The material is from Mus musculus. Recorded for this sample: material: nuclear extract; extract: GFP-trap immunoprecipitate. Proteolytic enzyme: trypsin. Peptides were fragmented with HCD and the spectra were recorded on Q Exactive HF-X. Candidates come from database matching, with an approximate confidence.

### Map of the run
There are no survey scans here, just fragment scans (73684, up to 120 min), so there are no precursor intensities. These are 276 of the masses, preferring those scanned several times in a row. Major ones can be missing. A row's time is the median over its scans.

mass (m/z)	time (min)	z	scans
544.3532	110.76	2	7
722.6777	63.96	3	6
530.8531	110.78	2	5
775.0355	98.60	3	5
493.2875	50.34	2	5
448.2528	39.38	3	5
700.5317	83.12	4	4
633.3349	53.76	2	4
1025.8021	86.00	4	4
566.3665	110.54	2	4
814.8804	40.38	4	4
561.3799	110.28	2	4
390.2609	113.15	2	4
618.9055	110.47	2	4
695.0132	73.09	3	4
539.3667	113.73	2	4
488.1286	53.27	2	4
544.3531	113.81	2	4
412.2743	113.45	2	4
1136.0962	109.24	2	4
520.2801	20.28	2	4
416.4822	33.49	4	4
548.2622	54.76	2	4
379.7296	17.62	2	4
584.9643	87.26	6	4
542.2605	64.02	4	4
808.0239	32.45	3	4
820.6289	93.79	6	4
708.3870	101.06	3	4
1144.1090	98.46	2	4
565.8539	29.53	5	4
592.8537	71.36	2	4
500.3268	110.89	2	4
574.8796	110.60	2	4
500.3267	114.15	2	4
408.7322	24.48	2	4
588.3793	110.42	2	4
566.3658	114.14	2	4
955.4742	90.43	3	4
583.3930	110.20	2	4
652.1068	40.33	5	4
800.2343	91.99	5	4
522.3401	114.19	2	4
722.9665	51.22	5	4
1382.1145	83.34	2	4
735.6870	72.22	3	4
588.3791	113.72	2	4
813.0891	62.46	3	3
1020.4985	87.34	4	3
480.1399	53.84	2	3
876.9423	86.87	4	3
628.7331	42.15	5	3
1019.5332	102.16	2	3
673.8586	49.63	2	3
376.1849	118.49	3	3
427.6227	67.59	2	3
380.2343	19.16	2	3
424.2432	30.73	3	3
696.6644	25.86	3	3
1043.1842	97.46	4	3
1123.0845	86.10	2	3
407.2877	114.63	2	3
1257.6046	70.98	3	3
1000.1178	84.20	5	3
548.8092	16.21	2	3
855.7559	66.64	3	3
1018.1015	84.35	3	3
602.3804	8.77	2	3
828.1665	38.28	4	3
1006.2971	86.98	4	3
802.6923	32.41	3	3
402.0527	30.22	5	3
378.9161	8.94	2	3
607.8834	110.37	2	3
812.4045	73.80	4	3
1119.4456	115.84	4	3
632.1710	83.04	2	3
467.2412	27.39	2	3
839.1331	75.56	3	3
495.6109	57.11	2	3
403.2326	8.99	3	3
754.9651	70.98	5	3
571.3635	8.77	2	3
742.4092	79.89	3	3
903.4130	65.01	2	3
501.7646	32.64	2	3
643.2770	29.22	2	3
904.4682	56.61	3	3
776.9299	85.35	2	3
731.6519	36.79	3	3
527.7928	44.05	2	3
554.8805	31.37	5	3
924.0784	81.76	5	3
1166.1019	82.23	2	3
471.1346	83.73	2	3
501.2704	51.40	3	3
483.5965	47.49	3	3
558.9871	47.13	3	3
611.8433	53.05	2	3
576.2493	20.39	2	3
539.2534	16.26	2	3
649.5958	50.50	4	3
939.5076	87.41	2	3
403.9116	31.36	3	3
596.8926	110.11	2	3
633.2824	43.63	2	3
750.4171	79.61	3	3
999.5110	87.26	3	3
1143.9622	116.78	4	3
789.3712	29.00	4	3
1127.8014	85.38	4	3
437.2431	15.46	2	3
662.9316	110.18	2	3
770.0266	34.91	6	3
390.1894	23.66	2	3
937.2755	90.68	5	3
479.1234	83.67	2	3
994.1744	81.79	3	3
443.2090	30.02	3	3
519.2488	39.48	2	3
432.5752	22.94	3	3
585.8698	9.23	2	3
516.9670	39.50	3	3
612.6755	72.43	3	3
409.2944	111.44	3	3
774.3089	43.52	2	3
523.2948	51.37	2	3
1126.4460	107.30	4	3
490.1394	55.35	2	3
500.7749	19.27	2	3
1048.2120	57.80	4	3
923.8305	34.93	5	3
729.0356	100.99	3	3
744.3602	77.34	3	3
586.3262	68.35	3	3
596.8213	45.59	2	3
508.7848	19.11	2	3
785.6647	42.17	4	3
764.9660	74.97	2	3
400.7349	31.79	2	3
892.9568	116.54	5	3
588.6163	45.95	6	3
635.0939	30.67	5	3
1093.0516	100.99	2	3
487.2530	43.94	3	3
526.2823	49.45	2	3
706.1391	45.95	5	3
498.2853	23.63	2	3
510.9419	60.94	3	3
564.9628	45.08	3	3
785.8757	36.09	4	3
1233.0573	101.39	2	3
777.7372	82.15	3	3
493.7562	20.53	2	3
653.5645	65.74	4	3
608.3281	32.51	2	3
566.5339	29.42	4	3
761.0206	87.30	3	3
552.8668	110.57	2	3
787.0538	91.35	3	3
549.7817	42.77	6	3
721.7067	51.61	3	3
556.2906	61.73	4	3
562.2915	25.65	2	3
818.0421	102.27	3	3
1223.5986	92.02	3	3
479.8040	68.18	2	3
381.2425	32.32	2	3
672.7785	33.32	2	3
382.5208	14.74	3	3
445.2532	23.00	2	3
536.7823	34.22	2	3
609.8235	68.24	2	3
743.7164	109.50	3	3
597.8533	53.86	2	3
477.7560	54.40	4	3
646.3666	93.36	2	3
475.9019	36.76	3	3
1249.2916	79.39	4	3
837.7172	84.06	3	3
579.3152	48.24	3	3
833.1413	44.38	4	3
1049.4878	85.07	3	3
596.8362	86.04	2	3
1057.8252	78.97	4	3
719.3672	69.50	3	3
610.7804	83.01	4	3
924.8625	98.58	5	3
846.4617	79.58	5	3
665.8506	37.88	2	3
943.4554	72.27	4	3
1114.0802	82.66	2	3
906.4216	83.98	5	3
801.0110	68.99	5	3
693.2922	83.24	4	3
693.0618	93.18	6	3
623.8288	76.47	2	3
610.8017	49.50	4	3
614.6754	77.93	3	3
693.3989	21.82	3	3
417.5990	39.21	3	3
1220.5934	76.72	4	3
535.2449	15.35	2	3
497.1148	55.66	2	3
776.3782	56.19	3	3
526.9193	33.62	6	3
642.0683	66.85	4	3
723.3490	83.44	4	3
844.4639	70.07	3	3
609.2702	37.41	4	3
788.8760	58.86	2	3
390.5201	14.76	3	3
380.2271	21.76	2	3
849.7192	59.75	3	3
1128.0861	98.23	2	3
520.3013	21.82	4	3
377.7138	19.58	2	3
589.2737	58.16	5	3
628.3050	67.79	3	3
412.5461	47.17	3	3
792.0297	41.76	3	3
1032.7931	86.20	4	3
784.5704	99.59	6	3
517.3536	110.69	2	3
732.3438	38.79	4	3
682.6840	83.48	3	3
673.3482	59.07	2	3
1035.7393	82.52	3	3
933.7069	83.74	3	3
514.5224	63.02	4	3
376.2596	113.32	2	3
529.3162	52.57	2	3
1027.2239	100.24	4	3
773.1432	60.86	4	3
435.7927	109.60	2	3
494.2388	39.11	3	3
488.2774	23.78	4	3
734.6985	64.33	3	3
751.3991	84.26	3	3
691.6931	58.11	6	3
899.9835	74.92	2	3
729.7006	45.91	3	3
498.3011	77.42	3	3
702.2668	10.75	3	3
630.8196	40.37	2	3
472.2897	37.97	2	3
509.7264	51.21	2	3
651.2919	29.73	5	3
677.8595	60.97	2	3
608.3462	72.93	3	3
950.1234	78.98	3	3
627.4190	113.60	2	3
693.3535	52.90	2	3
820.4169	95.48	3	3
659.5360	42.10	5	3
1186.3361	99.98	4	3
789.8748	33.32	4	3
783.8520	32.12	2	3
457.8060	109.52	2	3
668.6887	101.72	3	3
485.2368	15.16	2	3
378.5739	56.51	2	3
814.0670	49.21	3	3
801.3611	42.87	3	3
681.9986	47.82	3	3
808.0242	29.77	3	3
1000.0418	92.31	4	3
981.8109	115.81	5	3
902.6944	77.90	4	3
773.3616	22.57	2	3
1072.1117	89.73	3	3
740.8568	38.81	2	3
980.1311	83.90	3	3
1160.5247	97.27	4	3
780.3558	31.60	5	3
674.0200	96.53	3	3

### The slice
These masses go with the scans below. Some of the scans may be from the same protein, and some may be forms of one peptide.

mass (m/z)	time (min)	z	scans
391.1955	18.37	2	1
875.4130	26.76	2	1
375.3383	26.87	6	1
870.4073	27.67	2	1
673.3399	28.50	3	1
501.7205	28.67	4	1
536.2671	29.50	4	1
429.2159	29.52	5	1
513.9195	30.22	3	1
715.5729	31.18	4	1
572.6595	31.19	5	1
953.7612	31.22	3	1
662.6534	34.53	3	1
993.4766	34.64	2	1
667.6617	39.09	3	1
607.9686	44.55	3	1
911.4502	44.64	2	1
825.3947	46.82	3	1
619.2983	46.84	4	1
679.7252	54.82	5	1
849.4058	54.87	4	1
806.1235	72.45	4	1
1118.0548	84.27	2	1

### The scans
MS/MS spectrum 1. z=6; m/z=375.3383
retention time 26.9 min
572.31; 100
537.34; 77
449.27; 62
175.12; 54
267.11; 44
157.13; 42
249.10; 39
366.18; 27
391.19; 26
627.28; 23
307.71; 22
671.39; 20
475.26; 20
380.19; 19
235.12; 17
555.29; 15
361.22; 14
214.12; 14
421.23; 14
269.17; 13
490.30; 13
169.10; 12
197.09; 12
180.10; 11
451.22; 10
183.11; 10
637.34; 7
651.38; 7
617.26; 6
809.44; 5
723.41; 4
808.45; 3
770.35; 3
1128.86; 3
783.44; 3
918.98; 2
Peak assignments: y1 +R = 175.12 | y3 +SE = 391.19 | y6 +MTF = 770.35 | y16^3 = 617.26 | b7 = 627.28
Best match: SRGPGGDPHHMNPHMTFSER
Assignment confidence: 90%
From: Transcription factor 20 (Tcf20, Q9EPQ8)

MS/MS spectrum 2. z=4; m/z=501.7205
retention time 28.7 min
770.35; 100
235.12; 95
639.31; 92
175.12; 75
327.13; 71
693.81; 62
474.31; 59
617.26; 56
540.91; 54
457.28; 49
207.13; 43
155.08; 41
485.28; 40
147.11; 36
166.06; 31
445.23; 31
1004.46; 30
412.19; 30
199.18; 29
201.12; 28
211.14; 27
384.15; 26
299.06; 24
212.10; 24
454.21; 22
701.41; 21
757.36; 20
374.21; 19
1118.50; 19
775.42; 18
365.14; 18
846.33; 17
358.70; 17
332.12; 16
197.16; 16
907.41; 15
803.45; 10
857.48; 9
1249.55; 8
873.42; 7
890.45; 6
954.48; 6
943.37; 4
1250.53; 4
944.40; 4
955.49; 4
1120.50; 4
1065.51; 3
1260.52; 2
Compared with scan 1, this peptide measures about 243.13 Da lighter. Recurring here: scan 1's y1, y6 and y16^3. Shifted by that mass: scan 1's b7 to 384.15 (b5 here).
Peak assignments: y1 +R = 175.12 | y5 = 639.31 | y6 +M = 770.35 | y7 +H = 907.41 | y7^2 = 454.21 | y8 +P = 1004.46 | y9 +N = 1118.50 | y10 +M = 1249.55 | y11^2 +H = 693.81 | y13^3 +PH = 540.91 | y16^3 +GGD = 617.26 | b2 +GP = 155.08 | b3 +G = 212.10 | b5 +GD = 384.15 | int(PH-CO) = 207.13 | int(PH) = 235.12 | int(PGGD) = 327.13
Best match: GPGGDPHHMNPHMTFSER
Assignment confidence: 99%
From: Transcription factor 20 (Tcf20, Q9EPQ8)

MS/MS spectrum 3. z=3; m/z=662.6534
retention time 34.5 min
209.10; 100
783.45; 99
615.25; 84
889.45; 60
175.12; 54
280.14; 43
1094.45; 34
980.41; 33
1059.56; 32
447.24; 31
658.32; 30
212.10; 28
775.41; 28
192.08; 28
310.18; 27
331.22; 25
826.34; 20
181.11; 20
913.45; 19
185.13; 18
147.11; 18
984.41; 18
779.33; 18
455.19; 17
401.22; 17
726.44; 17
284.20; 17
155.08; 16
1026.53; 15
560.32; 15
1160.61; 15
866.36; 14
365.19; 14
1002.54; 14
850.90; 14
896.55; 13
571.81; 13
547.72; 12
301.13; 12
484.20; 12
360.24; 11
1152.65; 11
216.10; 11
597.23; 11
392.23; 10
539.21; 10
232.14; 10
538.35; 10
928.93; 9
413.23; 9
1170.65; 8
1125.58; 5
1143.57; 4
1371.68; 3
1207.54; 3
Peak assignments: y1 +K = 147.11 | y2 +Y = 310.18 | y3 +H = 447.24 | y4 +L = 560.32 | y6 +SQ = 775.41 | y7 +N = 889.45 | y8 +L = 1002.54 | y9 +G = 1059.56 | y10 +T = 1160.61 | b2 +AH = 209.10 | b3 +A = 280.14 | b6 +YGD = 615.25 | b8 +PN = 826.34 | b10 +TG = 984.41 | y10-NH3 = 1143.57 | b9-H2O^2 = 455.19 | b10-NH3^2 = 484.20 | a2 = 181.11 | int(PN) = 212.10 | int(NT) = 216.10 | int(HY) = 301.13
Best match: AHAYGDPNTGLNSQLHYK
Assignment confidence: 99%
From: Transcription factor 20 (Tcf20, Q9EPQ8)

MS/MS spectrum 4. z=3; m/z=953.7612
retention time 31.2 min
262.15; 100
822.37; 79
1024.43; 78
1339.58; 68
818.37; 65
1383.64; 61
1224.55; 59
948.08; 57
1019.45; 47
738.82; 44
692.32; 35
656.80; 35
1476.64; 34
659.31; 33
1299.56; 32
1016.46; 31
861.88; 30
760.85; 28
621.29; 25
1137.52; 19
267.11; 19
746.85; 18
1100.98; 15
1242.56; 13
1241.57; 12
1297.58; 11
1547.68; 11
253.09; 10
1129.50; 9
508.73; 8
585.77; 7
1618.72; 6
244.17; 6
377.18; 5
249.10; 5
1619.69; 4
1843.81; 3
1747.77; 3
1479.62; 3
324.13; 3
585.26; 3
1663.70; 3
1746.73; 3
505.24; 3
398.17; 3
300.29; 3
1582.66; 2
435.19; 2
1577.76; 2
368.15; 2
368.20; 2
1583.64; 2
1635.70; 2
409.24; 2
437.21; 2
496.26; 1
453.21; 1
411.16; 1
Peak assignments: y2 +SR = 262.15 | y3 +D = 377.18 | y4 +Q = 505.24 | y6 +GP = 659.31 | y7 +Y = 822.37 | y9 +SD = 1024.43 | y10 +I = 1137.52 | y11 +S = 1224.55 | y12 +D = 1339.58 | y13 +H = 1476.64 | y13^2 = 738.82 | y14 +A = 1547.68 | y15 +A = 1618.72 | y18 +PGA = 1843.81 | b2 +HE = 267.11 | b9 = 1016.46 | b9^2 = 508.73 | b11^2 +PG = 585.77 | b12 +A = 1241.57 | b12^2 = 621.29 | b13^2 +A = 656.80 | b14 +A = 1383.64 | b14^2 = 692.32 | b15^2 +H = 760.85 | b16^2 +D = 818.37 | b17^2 +S = 861.88 | b20^2 +ISD = 1019.45 | b21^2 +Y = 1100.98 | b22^2 +G = 1129.50 | b25^2 +PQD = 1299.56 | y5-NH3 = 585.26 | b2-H2O = 249.10 | precursor-NH3^3 = 948.08 | int(HD) = 253.09 | int(AHD) = 324.13 | int(GPQD) = 398.17 | int(AHDS) = 411.16 | int(HDSI) = 453.21
Best match: HETYRGNASPGAAAHDSISDYGPQDSR
Assignment confidence: 99%
From: Transcription factor 20 (Tcf20, Q9EPQ8)

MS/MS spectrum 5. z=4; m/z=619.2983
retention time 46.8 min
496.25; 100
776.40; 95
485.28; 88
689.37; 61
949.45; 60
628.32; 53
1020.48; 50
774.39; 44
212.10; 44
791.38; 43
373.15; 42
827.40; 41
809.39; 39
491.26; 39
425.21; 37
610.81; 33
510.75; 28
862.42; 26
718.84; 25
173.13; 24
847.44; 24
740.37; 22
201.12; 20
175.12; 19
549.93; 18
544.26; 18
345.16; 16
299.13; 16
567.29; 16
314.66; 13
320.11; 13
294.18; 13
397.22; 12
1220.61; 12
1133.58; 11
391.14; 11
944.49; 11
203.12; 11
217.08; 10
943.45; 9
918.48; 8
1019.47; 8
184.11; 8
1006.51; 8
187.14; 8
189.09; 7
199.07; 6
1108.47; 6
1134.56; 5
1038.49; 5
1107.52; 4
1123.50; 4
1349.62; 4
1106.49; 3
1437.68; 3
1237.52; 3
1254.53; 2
Peak assignments: y1 +R = 175.12 | y4 +TNT = 491.26 | y5 +H = 628.32 | y5^2 = 314.66 | y6 +Y = 791.38 | y7 +A = 862.42 | y8 +S = 949.45 | y9 +A = 1020.48 | y9^2 = 510.75 | y10 +L = 1133.58 | y10^2 = 567.29 | y11 +S = 1220.61 | y11^2 = 610.81 | y13^2 +SE = 718.84 | y15^3 +PN = 549.93 | b4 = 425.21 | b5 +A = 496.25 | b7 +PF = 740.37 | b8 +S = 827.40 | b10 +PN = 1038.49 | b8-H2O = 809.39 | b11-H2O = 1107.52 | a4 = 397.22 | int(SL-CO) = 173.13 | int(PN-CO) = 184.11 | int(SE-CO) = 189.09 | int(SE-H2O) = 199.07 | int(SL) = 201.12 | int(PN) = 212.10 | int(SE) = 217.08 | int(SPN) = 299.13
Best match: SSLHAPFSPNSESLASAYHTNTR
Assignment confidence: 99%
From: Transcription factor 20 (Tcf20, Q9EPQ8)

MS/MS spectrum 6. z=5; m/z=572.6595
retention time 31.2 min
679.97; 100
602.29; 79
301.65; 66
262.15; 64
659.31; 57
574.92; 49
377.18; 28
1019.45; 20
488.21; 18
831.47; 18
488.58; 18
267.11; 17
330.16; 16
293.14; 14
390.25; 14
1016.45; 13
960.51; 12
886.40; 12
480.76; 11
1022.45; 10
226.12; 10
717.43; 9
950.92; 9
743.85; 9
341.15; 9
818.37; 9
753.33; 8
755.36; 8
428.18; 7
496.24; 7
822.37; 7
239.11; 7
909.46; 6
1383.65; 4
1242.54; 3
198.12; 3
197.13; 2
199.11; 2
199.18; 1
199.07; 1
The same neutral mass as scan 4, at another charge and at about the same time. Shared peaks include that scan's b9, b14, b16^2, b20^2, y2, y3, y6 and y7.
Peak assignments: y2 +SR = 262.15 | y3 +D = 377.18 | y5 +PQ = 602.29 | y5^2 = 301.65 | y6 +G = 659.31 | y6^2 = 330.16 | y7 +Y = 822.37 | b2 +HE = 267.11 | b9 = 1016.45 | b14 = 1383.65 | b16^2 +HD = 818.37 | b17^3 +S = 574.92 | b20^2 +ISD = 1019.45 | b20^3 = 679.97 | b22^3 +YG = 753.33 | y4-NH3 = 488.21 | y5-NH3^2 = 293.14 | a2 = 239.11 | int(PQ-CO) = 198.12 | int(PQ) = 226.12 | int(PQD) = 341.15 | int(PQDS) = 428.18
Best match: HETYRGNASPGAAAHDSISDYGPQDSR
Assignment confidence: 90%
From: Transcription factor 20 (Tcf20, Q9EPQ8)

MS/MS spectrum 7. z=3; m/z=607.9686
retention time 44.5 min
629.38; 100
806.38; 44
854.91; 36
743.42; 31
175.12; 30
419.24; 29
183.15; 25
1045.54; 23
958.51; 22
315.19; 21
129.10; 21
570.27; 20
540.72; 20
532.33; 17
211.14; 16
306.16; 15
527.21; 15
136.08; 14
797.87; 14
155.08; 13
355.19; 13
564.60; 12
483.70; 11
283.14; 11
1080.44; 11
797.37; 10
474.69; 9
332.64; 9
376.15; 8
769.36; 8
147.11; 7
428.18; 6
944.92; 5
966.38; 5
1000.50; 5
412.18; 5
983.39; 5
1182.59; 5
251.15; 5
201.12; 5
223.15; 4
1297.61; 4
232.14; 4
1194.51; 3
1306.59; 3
Peak assignments: y1 +R = 175.12 | y2 +M = 306.16 | y3 +I = 419.24 | y4 +L = 532.33 | y5 +P = 629.38 | y5^2 = 315.19 | y6 +N = 743.42 | y8 +SQ = 958.51 | y9 +S = 1045.54 | y14^2 = 806.38 | y15^2 +P = 854.91 | y15^3 = 570.27 | b2 +LP = 211.14 | y13-NH3^2 = 769.36 | y14-H2O^2 = 797.37 | y14-NH3^2 = 797.87 | a2 = 183.15 | int(PG) = 155.08 | int(PGQ) = 283.14 | int(PGQE) = 412.18 | int(PGQED) = 527.21
Best match: LPGQEDHSSQNPLIMR
Assignment confidence: 99%
From: Transcription factor 20 (Tcf20, Q9EPQ8)

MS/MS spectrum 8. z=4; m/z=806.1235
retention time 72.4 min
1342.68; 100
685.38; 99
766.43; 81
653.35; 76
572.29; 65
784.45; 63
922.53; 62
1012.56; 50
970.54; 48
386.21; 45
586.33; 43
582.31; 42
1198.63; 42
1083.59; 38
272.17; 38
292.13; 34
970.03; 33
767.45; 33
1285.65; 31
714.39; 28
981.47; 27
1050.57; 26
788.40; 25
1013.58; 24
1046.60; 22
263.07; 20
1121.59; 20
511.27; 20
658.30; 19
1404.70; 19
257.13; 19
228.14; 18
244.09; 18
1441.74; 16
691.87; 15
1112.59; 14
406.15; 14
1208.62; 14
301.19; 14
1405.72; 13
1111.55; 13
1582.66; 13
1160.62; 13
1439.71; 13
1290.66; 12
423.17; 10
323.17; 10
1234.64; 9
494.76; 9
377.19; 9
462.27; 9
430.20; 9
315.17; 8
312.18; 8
Peak assignments: y2 +HR = 312.18 | y4 +AQ = 511.27 | y5 +A = 582.31 | y6 +A = 653.35 | y7 +I = 766.43 | y9 +GV = 922.53 | y10 +Q = 1050.57 | y14^2 = 691.87 | b3 +(-17.03)-QMY = 406.15 | b12 = 1582.66 | int(AQG) = 257.13 | int(MYQ) = 423.17
Best match: (-17.03)-QMYQQQQEEYKDWASSSAQGVIAAAQHR
Assignment confidence: 90%
From: Transcription factor 20 (Tcf20, Q9EPQ8)

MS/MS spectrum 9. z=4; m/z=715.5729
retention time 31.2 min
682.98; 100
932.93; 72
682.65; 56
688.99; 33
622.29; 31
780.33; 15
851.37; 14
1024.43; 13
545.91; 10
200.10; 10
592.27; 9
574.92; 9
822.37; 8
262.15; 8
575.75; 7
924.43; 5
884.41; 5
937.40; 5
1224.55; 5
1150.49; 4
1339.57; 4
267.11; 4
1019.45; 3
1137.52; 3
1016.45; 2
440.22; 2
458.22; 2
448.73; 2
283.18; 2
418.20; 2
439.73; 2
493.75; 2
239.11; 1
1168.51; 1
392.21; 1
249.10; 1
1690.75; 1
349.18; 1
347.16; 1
The same neutral mass as scan 4, in a different charge state and at about the same time. Shared peaks include scan 4's b9, b20^2, y2, y7, y9, y10, y11 and y12.
Peak assignments: y2 +SR = 262.15 | y7 = 822.37 | y8 +D = 937.40 | y9 +S = 1024.43 | y10 +I = 1137.52 | y11 +S = 1224.55 | y12 +D = 1339.57 | b2 +HE = 267.11 | b9 = 1016.45 | b16^3 = 545.91 | b17^3 +S = 574.92 | b20^2 +ISD = 1019.45 | b2-H2O = 249.10 | a2 = 239.11
Best match: HETYRGNASPGAAAHDSISDYGPQDSR
Assignment confidence: 90%
From: Transcription factor 20 (Tcf20, Q9EPQ8)

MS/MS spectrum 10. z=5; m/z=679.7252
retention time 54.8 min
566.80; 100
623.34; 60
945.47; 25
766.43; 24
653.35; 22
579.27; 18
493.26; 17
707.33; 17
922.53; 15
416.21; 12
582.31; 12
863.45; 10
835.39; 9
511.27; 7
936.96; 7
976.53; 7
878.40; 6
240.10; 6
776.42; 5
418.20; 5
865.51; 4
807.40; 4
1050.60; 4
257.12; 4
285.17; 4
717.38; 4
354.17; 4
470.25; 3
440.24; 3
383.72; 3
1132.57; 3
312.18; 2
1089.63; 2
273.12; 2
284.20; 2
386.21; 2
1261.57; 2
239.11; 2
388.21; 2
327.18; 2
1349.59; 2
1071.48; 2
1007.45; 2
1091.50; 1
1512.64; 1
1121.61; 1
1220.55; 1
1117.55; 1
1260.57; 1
Compared with scan 8, the neutral mass is about 173.12 Da heavier. Recurring here: that scan's y2, y4, y5, y6, y7 and y9. Shifted by that mass: that scan's b3 to 579.27 (b4 here).
Peak assignments: y2 +HR = 312.18 | y3 +Q = 440.24 | y4 +A = 511.27 | y5 +A = 582.31 | y6 +A = 653.35 | y6^2 = 327.18 | y7 +I = 766.43 | y7^2 = 383.72 | y8 +V = 865.51 | y9 +G = 922.53 | y10 +Q = 1050.60 | y11 +A = 1121.61 | b2 +RQ = 285.17 | b3 +M = 416.21 | b4 +Y = 579.27 | b5 +Q = 707.33 | b5^2 = 354.17 | b6 +Q = 835.39 | b6^2 = 418.20 | b8 +QQ = 1091.50 | b9 +E = 1220.55 | b10 +E = 1349.59 | b11 +Y = 1512.64 | b13^2 +KD = 878.40 | y4-H2O = 493.26 | a3 = 388.21 | a6 = 807.40 | int(QQ) = 257.12 | int(VIA) = 284.20
Best match: RQMYQQQQEEYKDWASSSAQGVIAAAQHR
Assignment confidence: 99%
From: Transcription factor 20 (Tcf20, Q9EPQ8)

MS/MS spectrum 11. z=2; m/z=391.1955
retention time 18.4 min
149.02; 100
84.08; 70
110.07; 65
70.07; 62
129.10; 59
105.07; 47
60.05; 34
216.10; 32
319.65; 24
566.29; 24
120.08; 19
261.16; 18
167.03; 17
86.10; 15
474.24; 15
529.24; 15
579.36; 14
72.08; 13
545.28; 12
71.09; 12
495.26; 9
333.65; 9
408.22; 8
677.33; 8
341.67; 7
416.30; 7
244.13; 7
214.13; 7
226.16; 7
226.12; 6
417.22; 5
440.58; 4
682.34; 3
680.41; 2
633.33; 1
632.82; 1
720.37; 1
Peak assignments: y2 +NK = 261.16 | y3 +F = 408.22 | y4 +S = 495.26 | y5 +A = 566.29 | b2 +SQ = 216.10 | y1-H2O = 129.10 | y2-NH3 = 244.13 | y6-NH3 = 677.33 | a1 = 60.05 | K-NH3 immonium = 84.08 | F immonium = 120.08
Best match: SQASFNK
Assignment confidence: 98%
From: Transcription factor 20 (Tcf20, Q9EPQ8)
Probably co-isolated: KAVPKEDIHAGGGGAR (4+, m/z 391.47): y5 = 417.22 | y6 = 474.24 | y7 = 545.28 | y8 = 682.34

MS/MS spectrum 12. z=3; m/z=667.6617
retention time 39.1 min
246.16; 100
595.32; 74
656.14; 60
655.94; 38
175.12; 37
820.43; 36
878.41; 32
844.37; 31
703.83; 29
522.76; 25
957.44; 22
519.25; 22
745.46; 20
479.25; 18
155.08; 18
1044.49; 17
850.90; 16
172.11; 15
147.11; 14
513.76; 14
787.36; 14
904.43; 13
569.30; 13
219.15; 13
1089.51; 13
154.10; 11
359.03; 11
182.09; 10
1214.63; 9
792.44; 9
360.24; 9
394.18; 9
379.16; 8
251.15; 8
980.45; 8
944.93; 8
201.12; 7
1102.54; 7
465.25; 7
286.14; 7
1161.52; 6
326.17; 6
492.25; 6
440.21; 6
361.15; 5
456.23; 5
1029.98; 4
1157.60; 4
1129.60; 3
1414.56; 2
Peak assignments: y1 +R = 175.12 | y2 +A = 246.16 | y5 +GTD = 519.25 | y7 +HM = 787.36 | y7^2 = 394.18 | y8 +G = 844.37 | y10 +SL = 1044.49 | y14^2 = 703.83 | b5 = 595.32 | b8 +PGA = 820.43 | b9^2 +H = 479.25 | b10^2 +S = 522.76 | b11 +L = 1157.60 | b12 +G = 1214.63 | b17^2 = 878.41 | b10-H2O^2 = 513.76 | a8 = 792.44 | int(PG) = 155.08 | int(SL) = 201.12
Best match: (-17.03)-QIVRDPGAHSLGHMGTDAR
Assignment confidence: 99%
From: Transcription factor 20 (Tcf20, Q9EPQ8)

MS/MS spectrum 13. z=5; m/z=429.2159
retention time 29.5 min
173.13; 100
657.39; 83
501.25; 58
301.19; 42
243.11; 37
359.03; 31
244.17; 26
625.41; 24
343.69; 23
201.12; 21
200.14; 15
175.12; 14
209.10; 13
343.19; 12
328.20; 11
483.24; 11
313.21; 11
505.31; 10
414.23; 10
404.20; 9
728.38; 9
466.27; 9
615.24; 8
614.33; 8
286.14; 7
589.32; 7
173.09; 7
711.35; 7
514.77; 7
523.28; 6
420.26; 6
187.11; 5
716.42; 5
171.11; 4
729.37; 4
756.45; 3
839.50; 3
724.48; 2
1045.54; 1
Relative to scan 3, this peptide measures about 156.10 Da heavier. Recurring here: scan 3's b2 and b6. Moved by the same mass: that scan's y2 to 466.27 (y3 here), y4 to 716.42 (y5 here), y7 to 1045.54 (y8 here).
Peak assignments: y1 +R = 175.12 | y3 +YK = 466.27 | y5 +LH = 716.42 | y8 +NSQ = 1045.54 | y8^2 = 523.28 | b2 +AH = 209.10 | b6 = 615.24 | y6-NH3^2 = 414.23 | y8-NH3^2 = 514.77
Best match: AHAYGDPNTGLNSQLHYKR
Assignment confidence: 90%
From: Transcription factor 20 (Tcf20, Q9EPQ8)

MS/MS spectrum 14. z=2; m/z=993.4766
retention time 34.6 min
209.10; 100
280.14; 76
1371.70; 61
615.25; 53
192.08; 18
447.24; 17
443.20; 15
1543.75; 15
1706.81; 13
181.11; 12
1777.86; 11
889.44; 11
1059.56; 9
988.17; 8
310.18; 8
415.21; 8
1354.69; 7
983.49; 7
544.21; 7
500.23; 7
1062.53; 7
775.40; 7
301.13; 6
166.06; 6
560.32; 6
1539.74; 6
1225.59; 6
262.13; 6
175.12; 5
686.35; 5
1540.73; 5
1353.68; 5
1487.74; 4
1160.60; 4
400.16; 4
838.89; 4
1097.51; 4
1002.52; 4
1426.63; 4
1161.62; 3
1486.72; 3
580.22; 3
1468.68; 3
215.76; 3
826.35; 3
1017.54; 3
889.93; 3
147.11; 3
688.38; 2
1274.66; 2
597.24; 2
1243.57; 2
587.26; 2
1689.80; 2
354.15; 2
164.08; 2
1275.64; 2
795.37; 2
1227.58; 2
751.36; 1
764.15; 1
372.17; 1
Same neutral mass as scan 3, in a different charge state and at about the same time. Shared peaks include scan 3's y2, y3, y4, y6, y7, y8, y9 and y10.
Peak assignments: y1 +K = 147.11 | y2 +Y = 310.18 | y3 +H = 447.24 | y4 +L = 560.32 | y5 +Q = 688.38 | y6 +S = 775.40 | y7 +N = 889.44 | y8 +L = 1002.52 | y9 +G = 1059.56 | y10 +T = 1160.60 | y11 +N = 1274.66 | y12 +P = 1371.70 | y12^2 = 686.35 | y13 +D = 1486.72 | y14 +G = 1543.75 | y15 +Y = 1706.81 | y16 +A = 1777.86 | b2 +AH = 209.10 | b3 +A = 280.14 | b4 +Y = 443.20 | b5 +G = 500.23 | b6 +D = 615.25 | b8 +PN = 826.35 | b11 +TGL = 1097.51 | b14 +NSQ = 1426.63 | b15 +L = 1539.74 | b16^2 +H = 838.89 | y12-H2O = 1353.68 | y12-NH3 = 1354.69 | y15-NH3 = 1689.80 | b3-H2O = 262.13 | b6-H2O = 597.24 | a2 = 181.11 | a4 = 415.21 | a6 = 587.26 | int(HY) = 301.13 | int(HAY) = 372.17
Best match: AHAYGDPNTGLNSQLHYK
Assignment confidence: 99%
From: Transcription factor 20 (Tcf20, Q9EPQ8)

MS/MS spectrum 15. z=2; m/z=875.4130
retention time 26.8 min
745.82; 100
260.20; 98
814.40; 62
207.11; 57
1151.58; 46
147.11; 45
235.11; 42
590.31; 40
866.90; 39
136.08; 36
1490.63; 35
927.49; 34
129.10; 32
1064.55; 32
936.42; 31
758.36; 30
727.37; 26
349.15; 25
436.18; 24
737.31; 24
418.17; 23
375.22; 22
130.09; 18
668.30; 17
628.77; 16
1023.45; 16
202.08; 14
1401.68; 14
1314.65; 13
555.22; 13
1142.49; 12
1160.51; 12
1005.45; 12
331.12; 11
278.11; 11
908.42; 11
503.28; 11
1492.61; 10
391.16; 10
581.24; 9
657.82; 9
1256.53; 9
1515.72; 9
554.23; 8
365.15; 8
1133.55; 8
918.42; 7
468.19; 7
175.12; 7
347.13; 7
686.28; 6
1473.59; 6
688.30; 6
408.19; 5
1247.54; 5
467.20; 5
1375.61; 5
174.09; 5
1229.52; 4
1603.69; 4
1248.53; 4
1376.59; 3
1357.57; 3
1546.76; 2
Peak assignments: y1 +K = 147.11 | y2 +I = 260.20 | y3 +D = 375.22 | y4 +Q = 503.28 | y5 +S = 590.31 | y6 +H = 727.37 | y7 +S = 814.40 | y8 +L = 927.49 | y9 +H = 1064.55 | y10 +S = 1151.58 | y11 +Y = 1314.65 | y11^2 = 657.82 | y12 +S = 1401.68 | y13 +N = 1515.72 | y13^2 = 758.36 | b2 +AY = 235.11 | b3 +N = 349.15 | b4 +S = 436.18 | b6 +YS = 686.28 | b8 +HL = 936.42 | b9 +S = 1023.45 | b10 +H = 1160.51 | b11 +S = 1247.54 | b12 +Q = 1375.61 | b12^2 = 688.30 | b13 +D = 1490.63 | b13^2 = 745.82 | y1-H2O = 129.10 | y1-NH3 = 130.09 | b4-H2O = 418.17 | b13-NH3 = 1473.59 | b13-NH3^2 = 737.31 | a2 = 207.11 | a4 = 408.19 | a8 = 908.42 | precursor-NH3^2 = 866.90 | int(NS-CO) = 174.09 | int(NS) = 202.08 | int(YN) = 278.11 | int(SQD) = 331.12 | int(YNS-H2O) = 347.13 | int(YNS) = 365.15 | int(HSQD) = 468.19 | Y immonium = 136.08
Best match: AYNSYSHLSHSQDIK
Assignment confidence: 99%
From: Transcription factor 20 (Tcf20, Q9EPQ8)

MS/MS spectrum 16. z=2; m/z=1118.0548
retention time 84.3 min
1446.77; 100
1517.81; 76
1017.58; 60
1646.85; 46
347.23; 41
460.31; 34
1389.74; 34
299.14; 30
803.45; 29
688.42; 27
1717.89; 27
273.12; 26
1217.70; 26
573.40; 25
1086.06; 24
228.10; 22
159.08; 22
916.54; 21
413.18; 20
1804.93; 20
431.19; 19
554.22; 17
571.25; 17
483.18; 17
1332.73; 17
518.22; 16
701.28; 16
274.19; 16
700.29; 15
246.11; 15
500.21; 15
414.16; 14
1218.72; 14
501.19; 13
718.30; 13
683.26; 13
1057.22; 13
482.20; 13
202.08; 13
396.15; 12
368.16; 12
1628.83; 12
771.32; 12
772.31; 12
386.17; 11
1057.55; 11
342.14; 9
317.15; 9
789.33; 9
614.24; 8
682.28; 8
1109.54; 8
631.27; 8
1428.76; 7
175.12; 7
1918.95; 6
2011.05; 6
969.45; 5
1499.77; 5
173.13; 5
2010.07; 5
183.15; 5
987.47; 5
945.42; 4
Peak assignments: y3 +SLK = 347.23 | y4 +L = 460.31 | y5 +I = 573.40 | y6 +D = 688.42 | y7 +D = 803.45 | y8 +L = 916.54 | y9 +T = 1017.58 | y11 +TV = 1217.70 | y12 +D = 1332.73 | y13 +G = 1389.74 | y14 +G = 1446.77 | y15 +A = 1517.81 | y16 +E = 1646.85 | y17 +A = 1717.89 | y18 +S = 1804.93 | y19 +N = 1918.95 | b2 +SA = 159.08 | b3 +S = 246.11 | b4 +A = 317.15 | b5 +N = 431.19 | b6 +S = 518.22 | b8 +AE = 718.30 | b9 +A = 789.33 | y14-H2O = 1428.76 | y16-H2O = 1628.83 | b3-H2O = 228.10 | b4-H2O = 299.14 | b5-H2O = 413.18 | b5-NH3 = 414.16 | b6-H2O = 500.21 | b6-NH3 = 501.19 | b7-H2O = 571.25 | b8-H2O = 700.29 | b8-NH3 = 701.28 | b9-H2O = 771.32 | b9-NH3 = 772.31 | precursor-NH3^2 = 1109.54 | int(NS) = 202.08 | int(SAN) = 273.12
Best match: SASANSAEAGGDTVTLDDILSLK
Assignment confidence: 99%
From: Transcription factor 20 (Tcf20, Q9EPQ8)

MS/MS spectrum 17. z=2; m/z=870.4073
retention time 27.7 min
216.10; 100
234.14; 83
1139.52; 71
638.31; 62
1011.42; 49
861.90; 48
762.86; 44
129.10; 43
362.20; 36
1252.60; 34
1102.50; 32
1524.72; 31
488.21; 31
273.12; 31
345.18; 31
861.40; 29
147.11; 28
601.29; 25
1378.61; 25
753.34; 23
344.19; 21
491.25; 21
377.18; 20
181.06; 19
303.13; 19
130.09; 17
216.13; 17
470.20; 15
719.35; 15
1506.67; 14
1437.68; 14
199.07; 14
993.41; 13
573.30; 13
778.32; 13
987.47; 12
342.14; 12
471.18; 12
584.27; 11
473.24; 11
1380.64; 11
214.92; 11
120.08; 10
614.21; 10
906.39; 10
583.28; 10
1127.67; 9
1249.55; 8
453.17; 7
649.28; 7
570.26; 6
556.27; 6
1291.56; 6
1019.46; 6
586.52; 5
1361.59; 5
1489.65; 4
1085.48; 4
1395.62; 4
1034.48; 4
Peak assignments: y1 +K = 147.11 | y2 +S = 234.14 | y3 +Q = 362.20 | y4 +E = 491.25 | y5 +F = 638.31 | y6 +D = 753.34 | y8 +EE = 1011.42 | y9 +K = 1139.52 | y9^2 = 570.26 | y10 +I = 1252.60 | y12 +GQ = 1437.68 | y12^2 = 719.35 | y13 +S = 1524.72 | y13^2 = 762.86 | b2 +SQ = 216.10 | b3 +S = 303.13 | b5 +GQ = 488.21 | b6 +I = 601.29 | b9 +KEE = 987.47 | b10 +D = 1102.50 | b11 +F = 1249.55 | b12 +E = 1378.61 | b13 +Q = 1506.67 | y1-H2O = 129.10 | y1-NH3 = 130.09 | y2-H2O = 216.13 | y3-H2O = 344.19 | y3-NH3 = 345.18 | y4-H2O = 473.24 | y8-H2O = 993.41 | b2-NH3 = 199.07 | b4-H2O = 342.14 | b5-H2O = 470.20 | b5-NH3 = 471.18 | b6-H2O = 583.28 | b6-NH3 = 584.27 | b10-NH3 = 1085.48 | b12-NH3 = 1361.59 | b13-NH3 = 1489.65 | a6 = 573.30 | precursor-H2O^2 = 861.40 | precursor-NH3^2 = 861.90 | int(QSG) = 273.12 | F immonium = 120.08
Best match: SQSGQIKEEDFEQSK
Assignment confidence: 99%
From: Transcription factor 20 (Tcf20, Q9EPQ8)

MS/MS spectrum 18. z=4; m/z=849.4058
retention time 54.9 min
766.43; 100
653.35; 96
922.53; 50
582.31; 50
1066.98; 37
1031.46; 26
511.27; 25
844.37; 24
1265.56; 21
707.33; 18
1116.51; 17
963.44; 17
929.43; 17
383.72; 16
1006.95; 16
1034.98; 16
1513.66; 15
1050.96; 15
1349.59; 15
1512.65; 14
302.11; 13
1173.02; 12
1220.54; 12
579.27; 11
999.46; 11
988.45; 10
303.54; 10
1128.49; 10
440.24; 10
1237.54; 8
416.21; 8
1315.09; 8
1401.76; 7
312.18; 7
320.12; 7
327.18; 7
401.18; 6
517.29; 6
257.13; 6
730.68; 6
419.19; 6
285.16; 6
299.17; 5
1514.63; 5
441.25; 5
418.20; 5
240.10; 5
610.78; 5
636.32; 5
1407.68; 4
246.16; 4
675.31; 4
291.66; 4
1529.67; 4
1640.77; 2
Same neutral mass as scan 10, at another charge and at about the same time. Recurring here: scan 10's y3, y4, y5, y6, y6^2, y7, y7^2 and y9.
Peak assignments: y2 +HR = 312.18 | y3 +Q = 440.24 | y4 +A = 511.27 | y5 +A = 582.31 | y5^2 = 291.66 | y6 +A = 653.35 | y6^2 = 327.18 | y7 +I = 766.43 | y7^2 = 383.72 | y9 +GV = 922.53 | b3 +RQM = 416.21 | b4 +Y = 579.27 | b5 +Q = 707.33 | b6^2 +Q = 418.20 | b7 +Q = 963.44 | b9 +QE = 1220.54 | b9^2 = 610.78 | b10 +E = 1349.59 | b10^2 = 675.31 | b11 +Y = 1512.65 | b12 +K = 1640.77 | b15^2 +DWA = 1006.95 | b19^2 = 1173.02 | b21^2 +QG = 1265.56 | b22^2 +V = 1315.09 | y6-NH3 = 636.32 | y10-NH3^2 = 517.29 | b18-H2O^2 = 1128.49 | int(QQ) = 257.13 | int(DW) = 302.11 | b11 M+1 = 1513.66
Best match: RQMYQQQQEEYKDWASSSAQGVIAAAQHR
Assignment confidence: 99%
From: Transcription factor 20 (Tcf20, Q9EPQ8)

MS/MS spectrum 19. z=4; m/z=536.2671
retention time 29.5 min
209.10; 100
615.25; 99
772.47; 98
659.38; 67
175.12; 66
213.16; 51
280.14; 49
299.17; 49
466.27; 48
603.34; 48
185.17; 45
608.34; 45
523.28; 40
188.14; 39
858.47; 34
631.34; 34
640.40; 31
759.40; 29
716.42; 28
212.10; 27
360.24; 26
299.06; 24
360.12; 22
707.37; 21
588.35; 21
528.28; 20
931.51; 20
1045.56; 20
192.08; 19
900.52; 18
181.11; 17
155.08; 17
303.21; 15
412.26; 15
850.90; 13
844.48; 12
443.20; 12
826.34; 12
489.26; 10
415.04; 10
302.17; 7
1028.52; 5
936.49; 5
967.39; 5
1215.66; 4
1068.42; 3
The same neutral mass as scan 13, at another charge and at about the same time. The peaks in common include that scan's b2, b6, y1, y3, y5, y8 and y8^2.
Peak assignments: y1 +R = 175.12 | y2 +K = 303.21 | y3 +Y = 466.27 | y4 +H = 603.34 | y4^2 = 302.17 | y5 +L = 716.42 | y6 +Q = 844.48 | y7 +S = 931.51 | y8 +N = 1045.56 | y8^2 = 523.28 | y10 +GL = 1215.66 | y10^2 = 608.34 | b2 +AH = 209.10 | b3 +A = 280.14 | b4 +Y = 443.20 | b6 +GD = 615.25 | y12-NH3^2 = 707.37 | b10-NH3 = 967.39 | a2 = 181.11 | int(PN) = 212.10
Best match: AHAYGDPNTGLNSQLHYKR
Assignment confidence: 99%
From: Transcription factor 20 (Tcf20, Q9EPQ8)

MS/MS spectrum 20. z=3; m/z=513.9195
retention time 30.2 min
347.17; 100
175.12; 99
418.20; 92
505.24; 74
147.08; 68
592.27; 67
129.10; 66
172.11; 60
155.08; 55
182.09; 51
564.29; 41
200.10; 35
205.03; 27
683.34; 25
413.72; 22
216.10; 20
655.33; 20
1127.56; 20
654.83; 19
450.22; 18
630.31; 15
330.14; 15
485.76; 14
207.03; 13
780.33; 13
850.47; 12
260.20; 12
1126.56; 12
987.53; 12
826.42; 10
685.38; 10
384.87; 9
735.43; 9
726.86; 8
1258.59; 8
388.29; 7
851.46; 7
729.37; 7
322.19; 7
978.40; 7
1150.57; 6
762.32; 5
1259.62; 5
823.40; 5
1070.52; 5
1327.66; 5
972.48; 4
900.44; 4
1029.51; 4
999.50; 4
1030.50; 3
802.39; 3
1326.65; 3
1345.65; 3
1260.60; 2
Peak assignments: y2 +LK = 260.20 | y3 +K = 388.29 | y6 +FAE = 735.43 | y7 +D = 850.47 | y8 +H = 987.53 | y9 +Y = 1150.57 | y11^2 +SQ = 683.34 | y12^2 +S = 726.86 | y1-H2O = 129.10 | y8-NH3^2 = 485.76 | a2 = 147.08
Best match: SSSQYHDFAEKLK
Assignment confidence: 90%
From: Transcription factor 20 (Tcf20, Q9EPQ8)

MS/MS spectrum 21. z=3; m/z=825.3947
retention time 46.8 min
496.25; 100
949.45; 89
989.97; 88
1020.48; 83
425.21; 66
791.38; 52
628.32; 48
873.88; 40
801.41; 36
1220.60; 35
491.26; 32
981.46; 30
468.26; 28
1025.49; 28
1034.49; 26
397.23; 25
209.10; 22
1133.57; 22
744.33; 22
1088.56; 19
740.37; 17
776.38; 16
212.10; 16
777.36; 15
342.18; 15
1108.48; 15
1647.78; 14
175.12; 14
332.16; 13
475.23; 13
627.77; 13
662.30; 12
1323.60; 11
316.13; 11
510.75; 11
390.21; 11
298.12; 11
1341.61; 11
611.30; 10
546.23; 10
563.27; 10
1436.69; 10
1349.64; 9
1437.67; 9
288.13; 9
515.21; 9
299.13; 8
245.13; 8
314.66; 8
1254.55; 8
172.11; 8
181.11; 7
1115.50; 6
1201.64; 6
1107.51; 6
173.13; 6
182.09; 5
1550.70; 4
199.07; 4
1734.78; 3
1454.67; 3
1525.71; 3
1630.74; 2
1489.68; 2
Same neutral mass as scan 5, at another charge and at about the same time. The peaks in common include that scan's y5, y5^2, y6, y8, y9, y9^2, y10 and y11.
Peak assignments: y1 +R = 175.12 | y3 +NT = 390.21 | y4 +T = 491.26 | y5 +H = 628.32 | y5^2 = 314.66 | y6 +Y = 791.38 | y8 +SA = 949.45 | y8^2 = 475.23 | y9 +A = 1020.48 | y9^2 = 510.75 | y10 +L = 1133.57 | y11 +S = 1220.60 | y12 +E = 1349.64 | y15 +PNS = 1647.78 | y18^2 +PFS = 989.97 | y19^2 +A = 1025.49 | b4 = 425.21 | b5 +A = 496.25 | b7 +PF = 740.37 | b11^2 = 563.27 | b13 +ES = 1341.61 | y5-NH3 = 611.30 | y15-NH3 = 1630.74 | y18-NH3^2 = 981.46 | b11-H2O = 1107.51 | b13-H2O = 1323.60 | b13-H2O^2 = 662.30 | b14-NH3 = 1437.67 | a5 = 468.26 | int(HA-CO) = 181.11 | int(HA) = 209.10 | int(PN) = 212.10 | int(PF) = 245.13 | int(SPN) = 299.13 | int(PFS) = 332.16 | int(PNSES) = 515.21
Best match: SSLHAPFSPNSESLASAYHTNTR
Assignment confidence: 99%
From: Transcription factor 20 (Tcf20, Q9EPQ8)

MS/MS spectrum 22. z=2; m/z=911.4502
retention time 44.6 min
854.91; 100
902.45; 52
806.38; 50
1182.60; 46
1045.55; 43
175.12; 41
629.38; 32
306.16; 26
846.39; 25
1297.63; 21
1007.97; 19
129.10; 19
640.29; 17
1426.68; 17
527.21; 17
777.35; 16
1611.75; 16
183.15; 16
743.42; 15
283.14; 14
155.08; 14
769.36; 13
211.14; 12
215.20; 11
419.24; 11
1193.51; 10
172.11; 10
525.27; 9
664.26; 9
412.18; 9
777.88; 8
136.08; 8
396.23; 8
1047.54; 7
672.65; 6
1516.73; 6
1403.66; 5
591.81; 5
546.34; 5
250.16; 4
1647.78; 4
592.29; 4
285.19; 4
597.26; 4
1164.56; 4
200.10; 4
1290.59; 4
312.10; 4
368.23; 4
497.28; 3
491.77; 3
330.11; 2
The same neutral mass as scan 7, in a different charge state and at about the same time. Shared peaks include scan 7's y1, y2, y3, y5, y6, y9, y14^2 and y15^2.
Peak assignments: y1 +R = 175.12 | y2 +M = 306.16 | y3 +I = 419.24 | y5 +PL = 629.38 | y6 +N = 743.42 | y9 +SSQ = 1045.55 | y10 +H = 1182.60 | y10^2 = 591.81 | y11 +D = 1297.63 | y12 +E = 1426.68 | y13^2 +Q = 777.88 | y14 +G = 1611.75 | y14^2 = 806.38 | y15^2 +P = 854.91 | b2 +LP = 211.14 | b4 +GQ = 396.23 | b5 +E = 525.27 | b6 +D = 640.29 | b7 +H = 777.35 | b11 = 1193.51 | b11^2 = 597.26 | b12 +P = 1290.59 | b13 +L = 1403.66 | b14 +I = 1516.73 | b15 +M = 1647.78 | y13-NH3^2 = 769.36 | y15-NH3^2 = 846.39 | b3-H2O = 250.16 | a2 = 183.15 | a4 = 368.23 | a5 = 497.28 | precursor-H2O^2 = 902.45 | int(PG) = 155.08 | int(PGQ) = 283.14 | int(PGQE) = 412.18 | int(PGQED) = 527.21
Best match: LPGQEDHSSQNPLIMR
Assignment confidence: 99%
From: Transcription factor 20 (Tcf20, Q9EPQ8)

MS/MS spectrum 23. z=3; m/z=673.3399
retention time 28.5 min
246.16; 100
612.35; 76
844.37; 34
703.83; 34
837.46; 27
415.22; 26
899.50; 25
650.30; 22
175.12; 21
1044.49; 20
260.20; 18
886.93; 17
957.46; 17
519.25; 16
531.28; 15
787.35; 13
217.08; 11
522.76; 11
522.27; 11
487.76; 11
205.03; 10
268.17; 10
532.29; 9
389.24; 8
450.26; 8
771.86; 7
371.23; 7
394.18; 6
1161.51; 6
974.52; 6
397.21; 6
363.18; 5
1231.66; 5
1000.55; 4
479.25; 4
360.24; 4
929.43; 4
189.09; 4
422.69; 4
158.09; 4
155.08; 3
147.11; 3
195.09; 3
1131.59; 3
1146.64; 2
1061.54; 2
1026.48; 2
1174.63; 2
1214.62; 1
Relative to scan 12, this peptide measures about 17.03 Da heavier. Recurring here: scan 12's y1, y2, y5, y7, y7^2, y8, y10 and y14^2. Shifted by that mass, divided by the ion's charge: scan 12's b5 to 612.35, b8 to 837.46, b9^2 to 487.76, b10^2 to 531.28, b11 to 1174.63.
Peak assignments: y1 +R = 175.12 | y2 +A = 246.16 | y5 +GTD = 519.25 | y6 +M = 650.30 | y7 +H = 787.35 | y7^2 = 394.18 | y8 +G = 844.37 | y8^2 = 422.69 | y9 +L = 957.46 | y10 +S = 1044.49 | y14^2 = 703.83 | b5 = 612.35 | b8 +PGA = 837.46 | b9 +H = 974.52 | b9^2 = 487.76 | b10 +S = 1061.54 | b10^2 = 531.28 | b11 +L = 1174.63 | b12 +G = 1231.66 | b17^2 = 886.93 | y1-NH3 = 158.09 | y10-H2O = 1026.48 | b9-NH3^2 = 479.25 | b10-H2O^2 = 522.27 | b10-NH3^2 = 522.76 | b12-NH3 = 1214.62 | a11 = 1146.64 | int(PG) = 155.08 | int(TD-CO) = 189.09 | int(GH) = 195.09 | int(TD) = 217.08 | int(PGAH) = 363.18
Best match: QIVRDPGAHSLGHMGTDAR
Assignment confidence: 99%
From: Transcription factor 20 (Tcf20, Q9EPQ8)

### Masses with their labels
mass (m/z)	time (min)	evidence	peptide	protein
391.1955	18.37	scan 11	SQASFNK	Tcf20
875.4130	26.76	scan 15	AYNSYSHLSHSQDIK	Tcf20
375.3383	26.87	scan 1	SRGPGGDPHHMNPHMTFSER	Tcf20
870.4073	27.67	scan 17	SQSGQIKEEDFEQSK	Tcf20
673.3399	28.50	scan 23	QIVRDPGAHSLGHMGTDAR	Tcf20
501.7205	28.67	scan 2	GPGGDPHHMNPHMTFSER	Tcf20
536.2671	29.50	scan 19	AHAYGDPNTGLNSQLHYKR	Tcf20
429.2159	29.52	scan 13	AHAYGDPNTGLNSQLHYKR	Tcf20
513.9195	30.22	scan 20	SSSQYHDFAEKLK	Tcf20
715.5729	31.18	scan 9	HETYRGNASPGAAAHDSISDYGPQDSR	Tcf20
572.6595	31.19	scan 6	HETYRGNASPGAAAHDSISDYGPQDSR	Tcf20
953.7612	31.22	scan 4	HETYRGNASPGAAAHDSISDYGPQDSR	Tcf20
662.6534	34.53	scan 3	AHAYGDPNTGLNSQLHYK	Tcf20
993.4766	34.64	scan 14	AHAYGDPNTGLNSQLHYK	Tcf20
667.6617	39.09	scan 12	(-17.03)-QIVRDPGAHSLGHMGTDAR	Tcf20
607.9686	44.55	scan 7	LPGQEDHSSQNPLIMR	Tcf20
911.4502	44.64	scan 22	LPGQEDHSSQNPLIMR	Tcf20
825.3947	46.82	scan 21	SSLHAPFSPNSESLASAYHTNTR	Tcf20
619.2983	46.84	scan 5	SSLHAPFSPNSESLASAYHTNTR	Tcf20
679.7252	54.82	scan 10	RQMYQQQQEEYKDWASSSAQGVIAAAQHR	Tcf20
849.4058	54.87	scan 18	RQMYQQQQEEYKDWASSSAQGVIAAAQHR	Tcf20
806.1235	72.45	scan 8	(-17.03)-QMYQQQQEEYKDWASSSAQGVIAAAQHR	Tcf20
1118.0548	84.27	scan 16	SASANSAEAGGDTVTLDDILSLK	Tcf20

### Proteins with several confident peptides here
- Scans 1, 2, 3, 4, 5, 6, 7, 8, 9, 10, 11, 12, 13, 14, 15, 16, 17, 18, 19, 20, 21, 22 and 23: 15 peptides of Transcription factor 20 (Tcf20, Q9EPQ8). These scans cover residues 904-922, 952-973, 986-1012, 1033-1045, 1051-1070, 1074-1143, 1267-1282, 1323-1337 and 1395-1417 of its 1987 residues.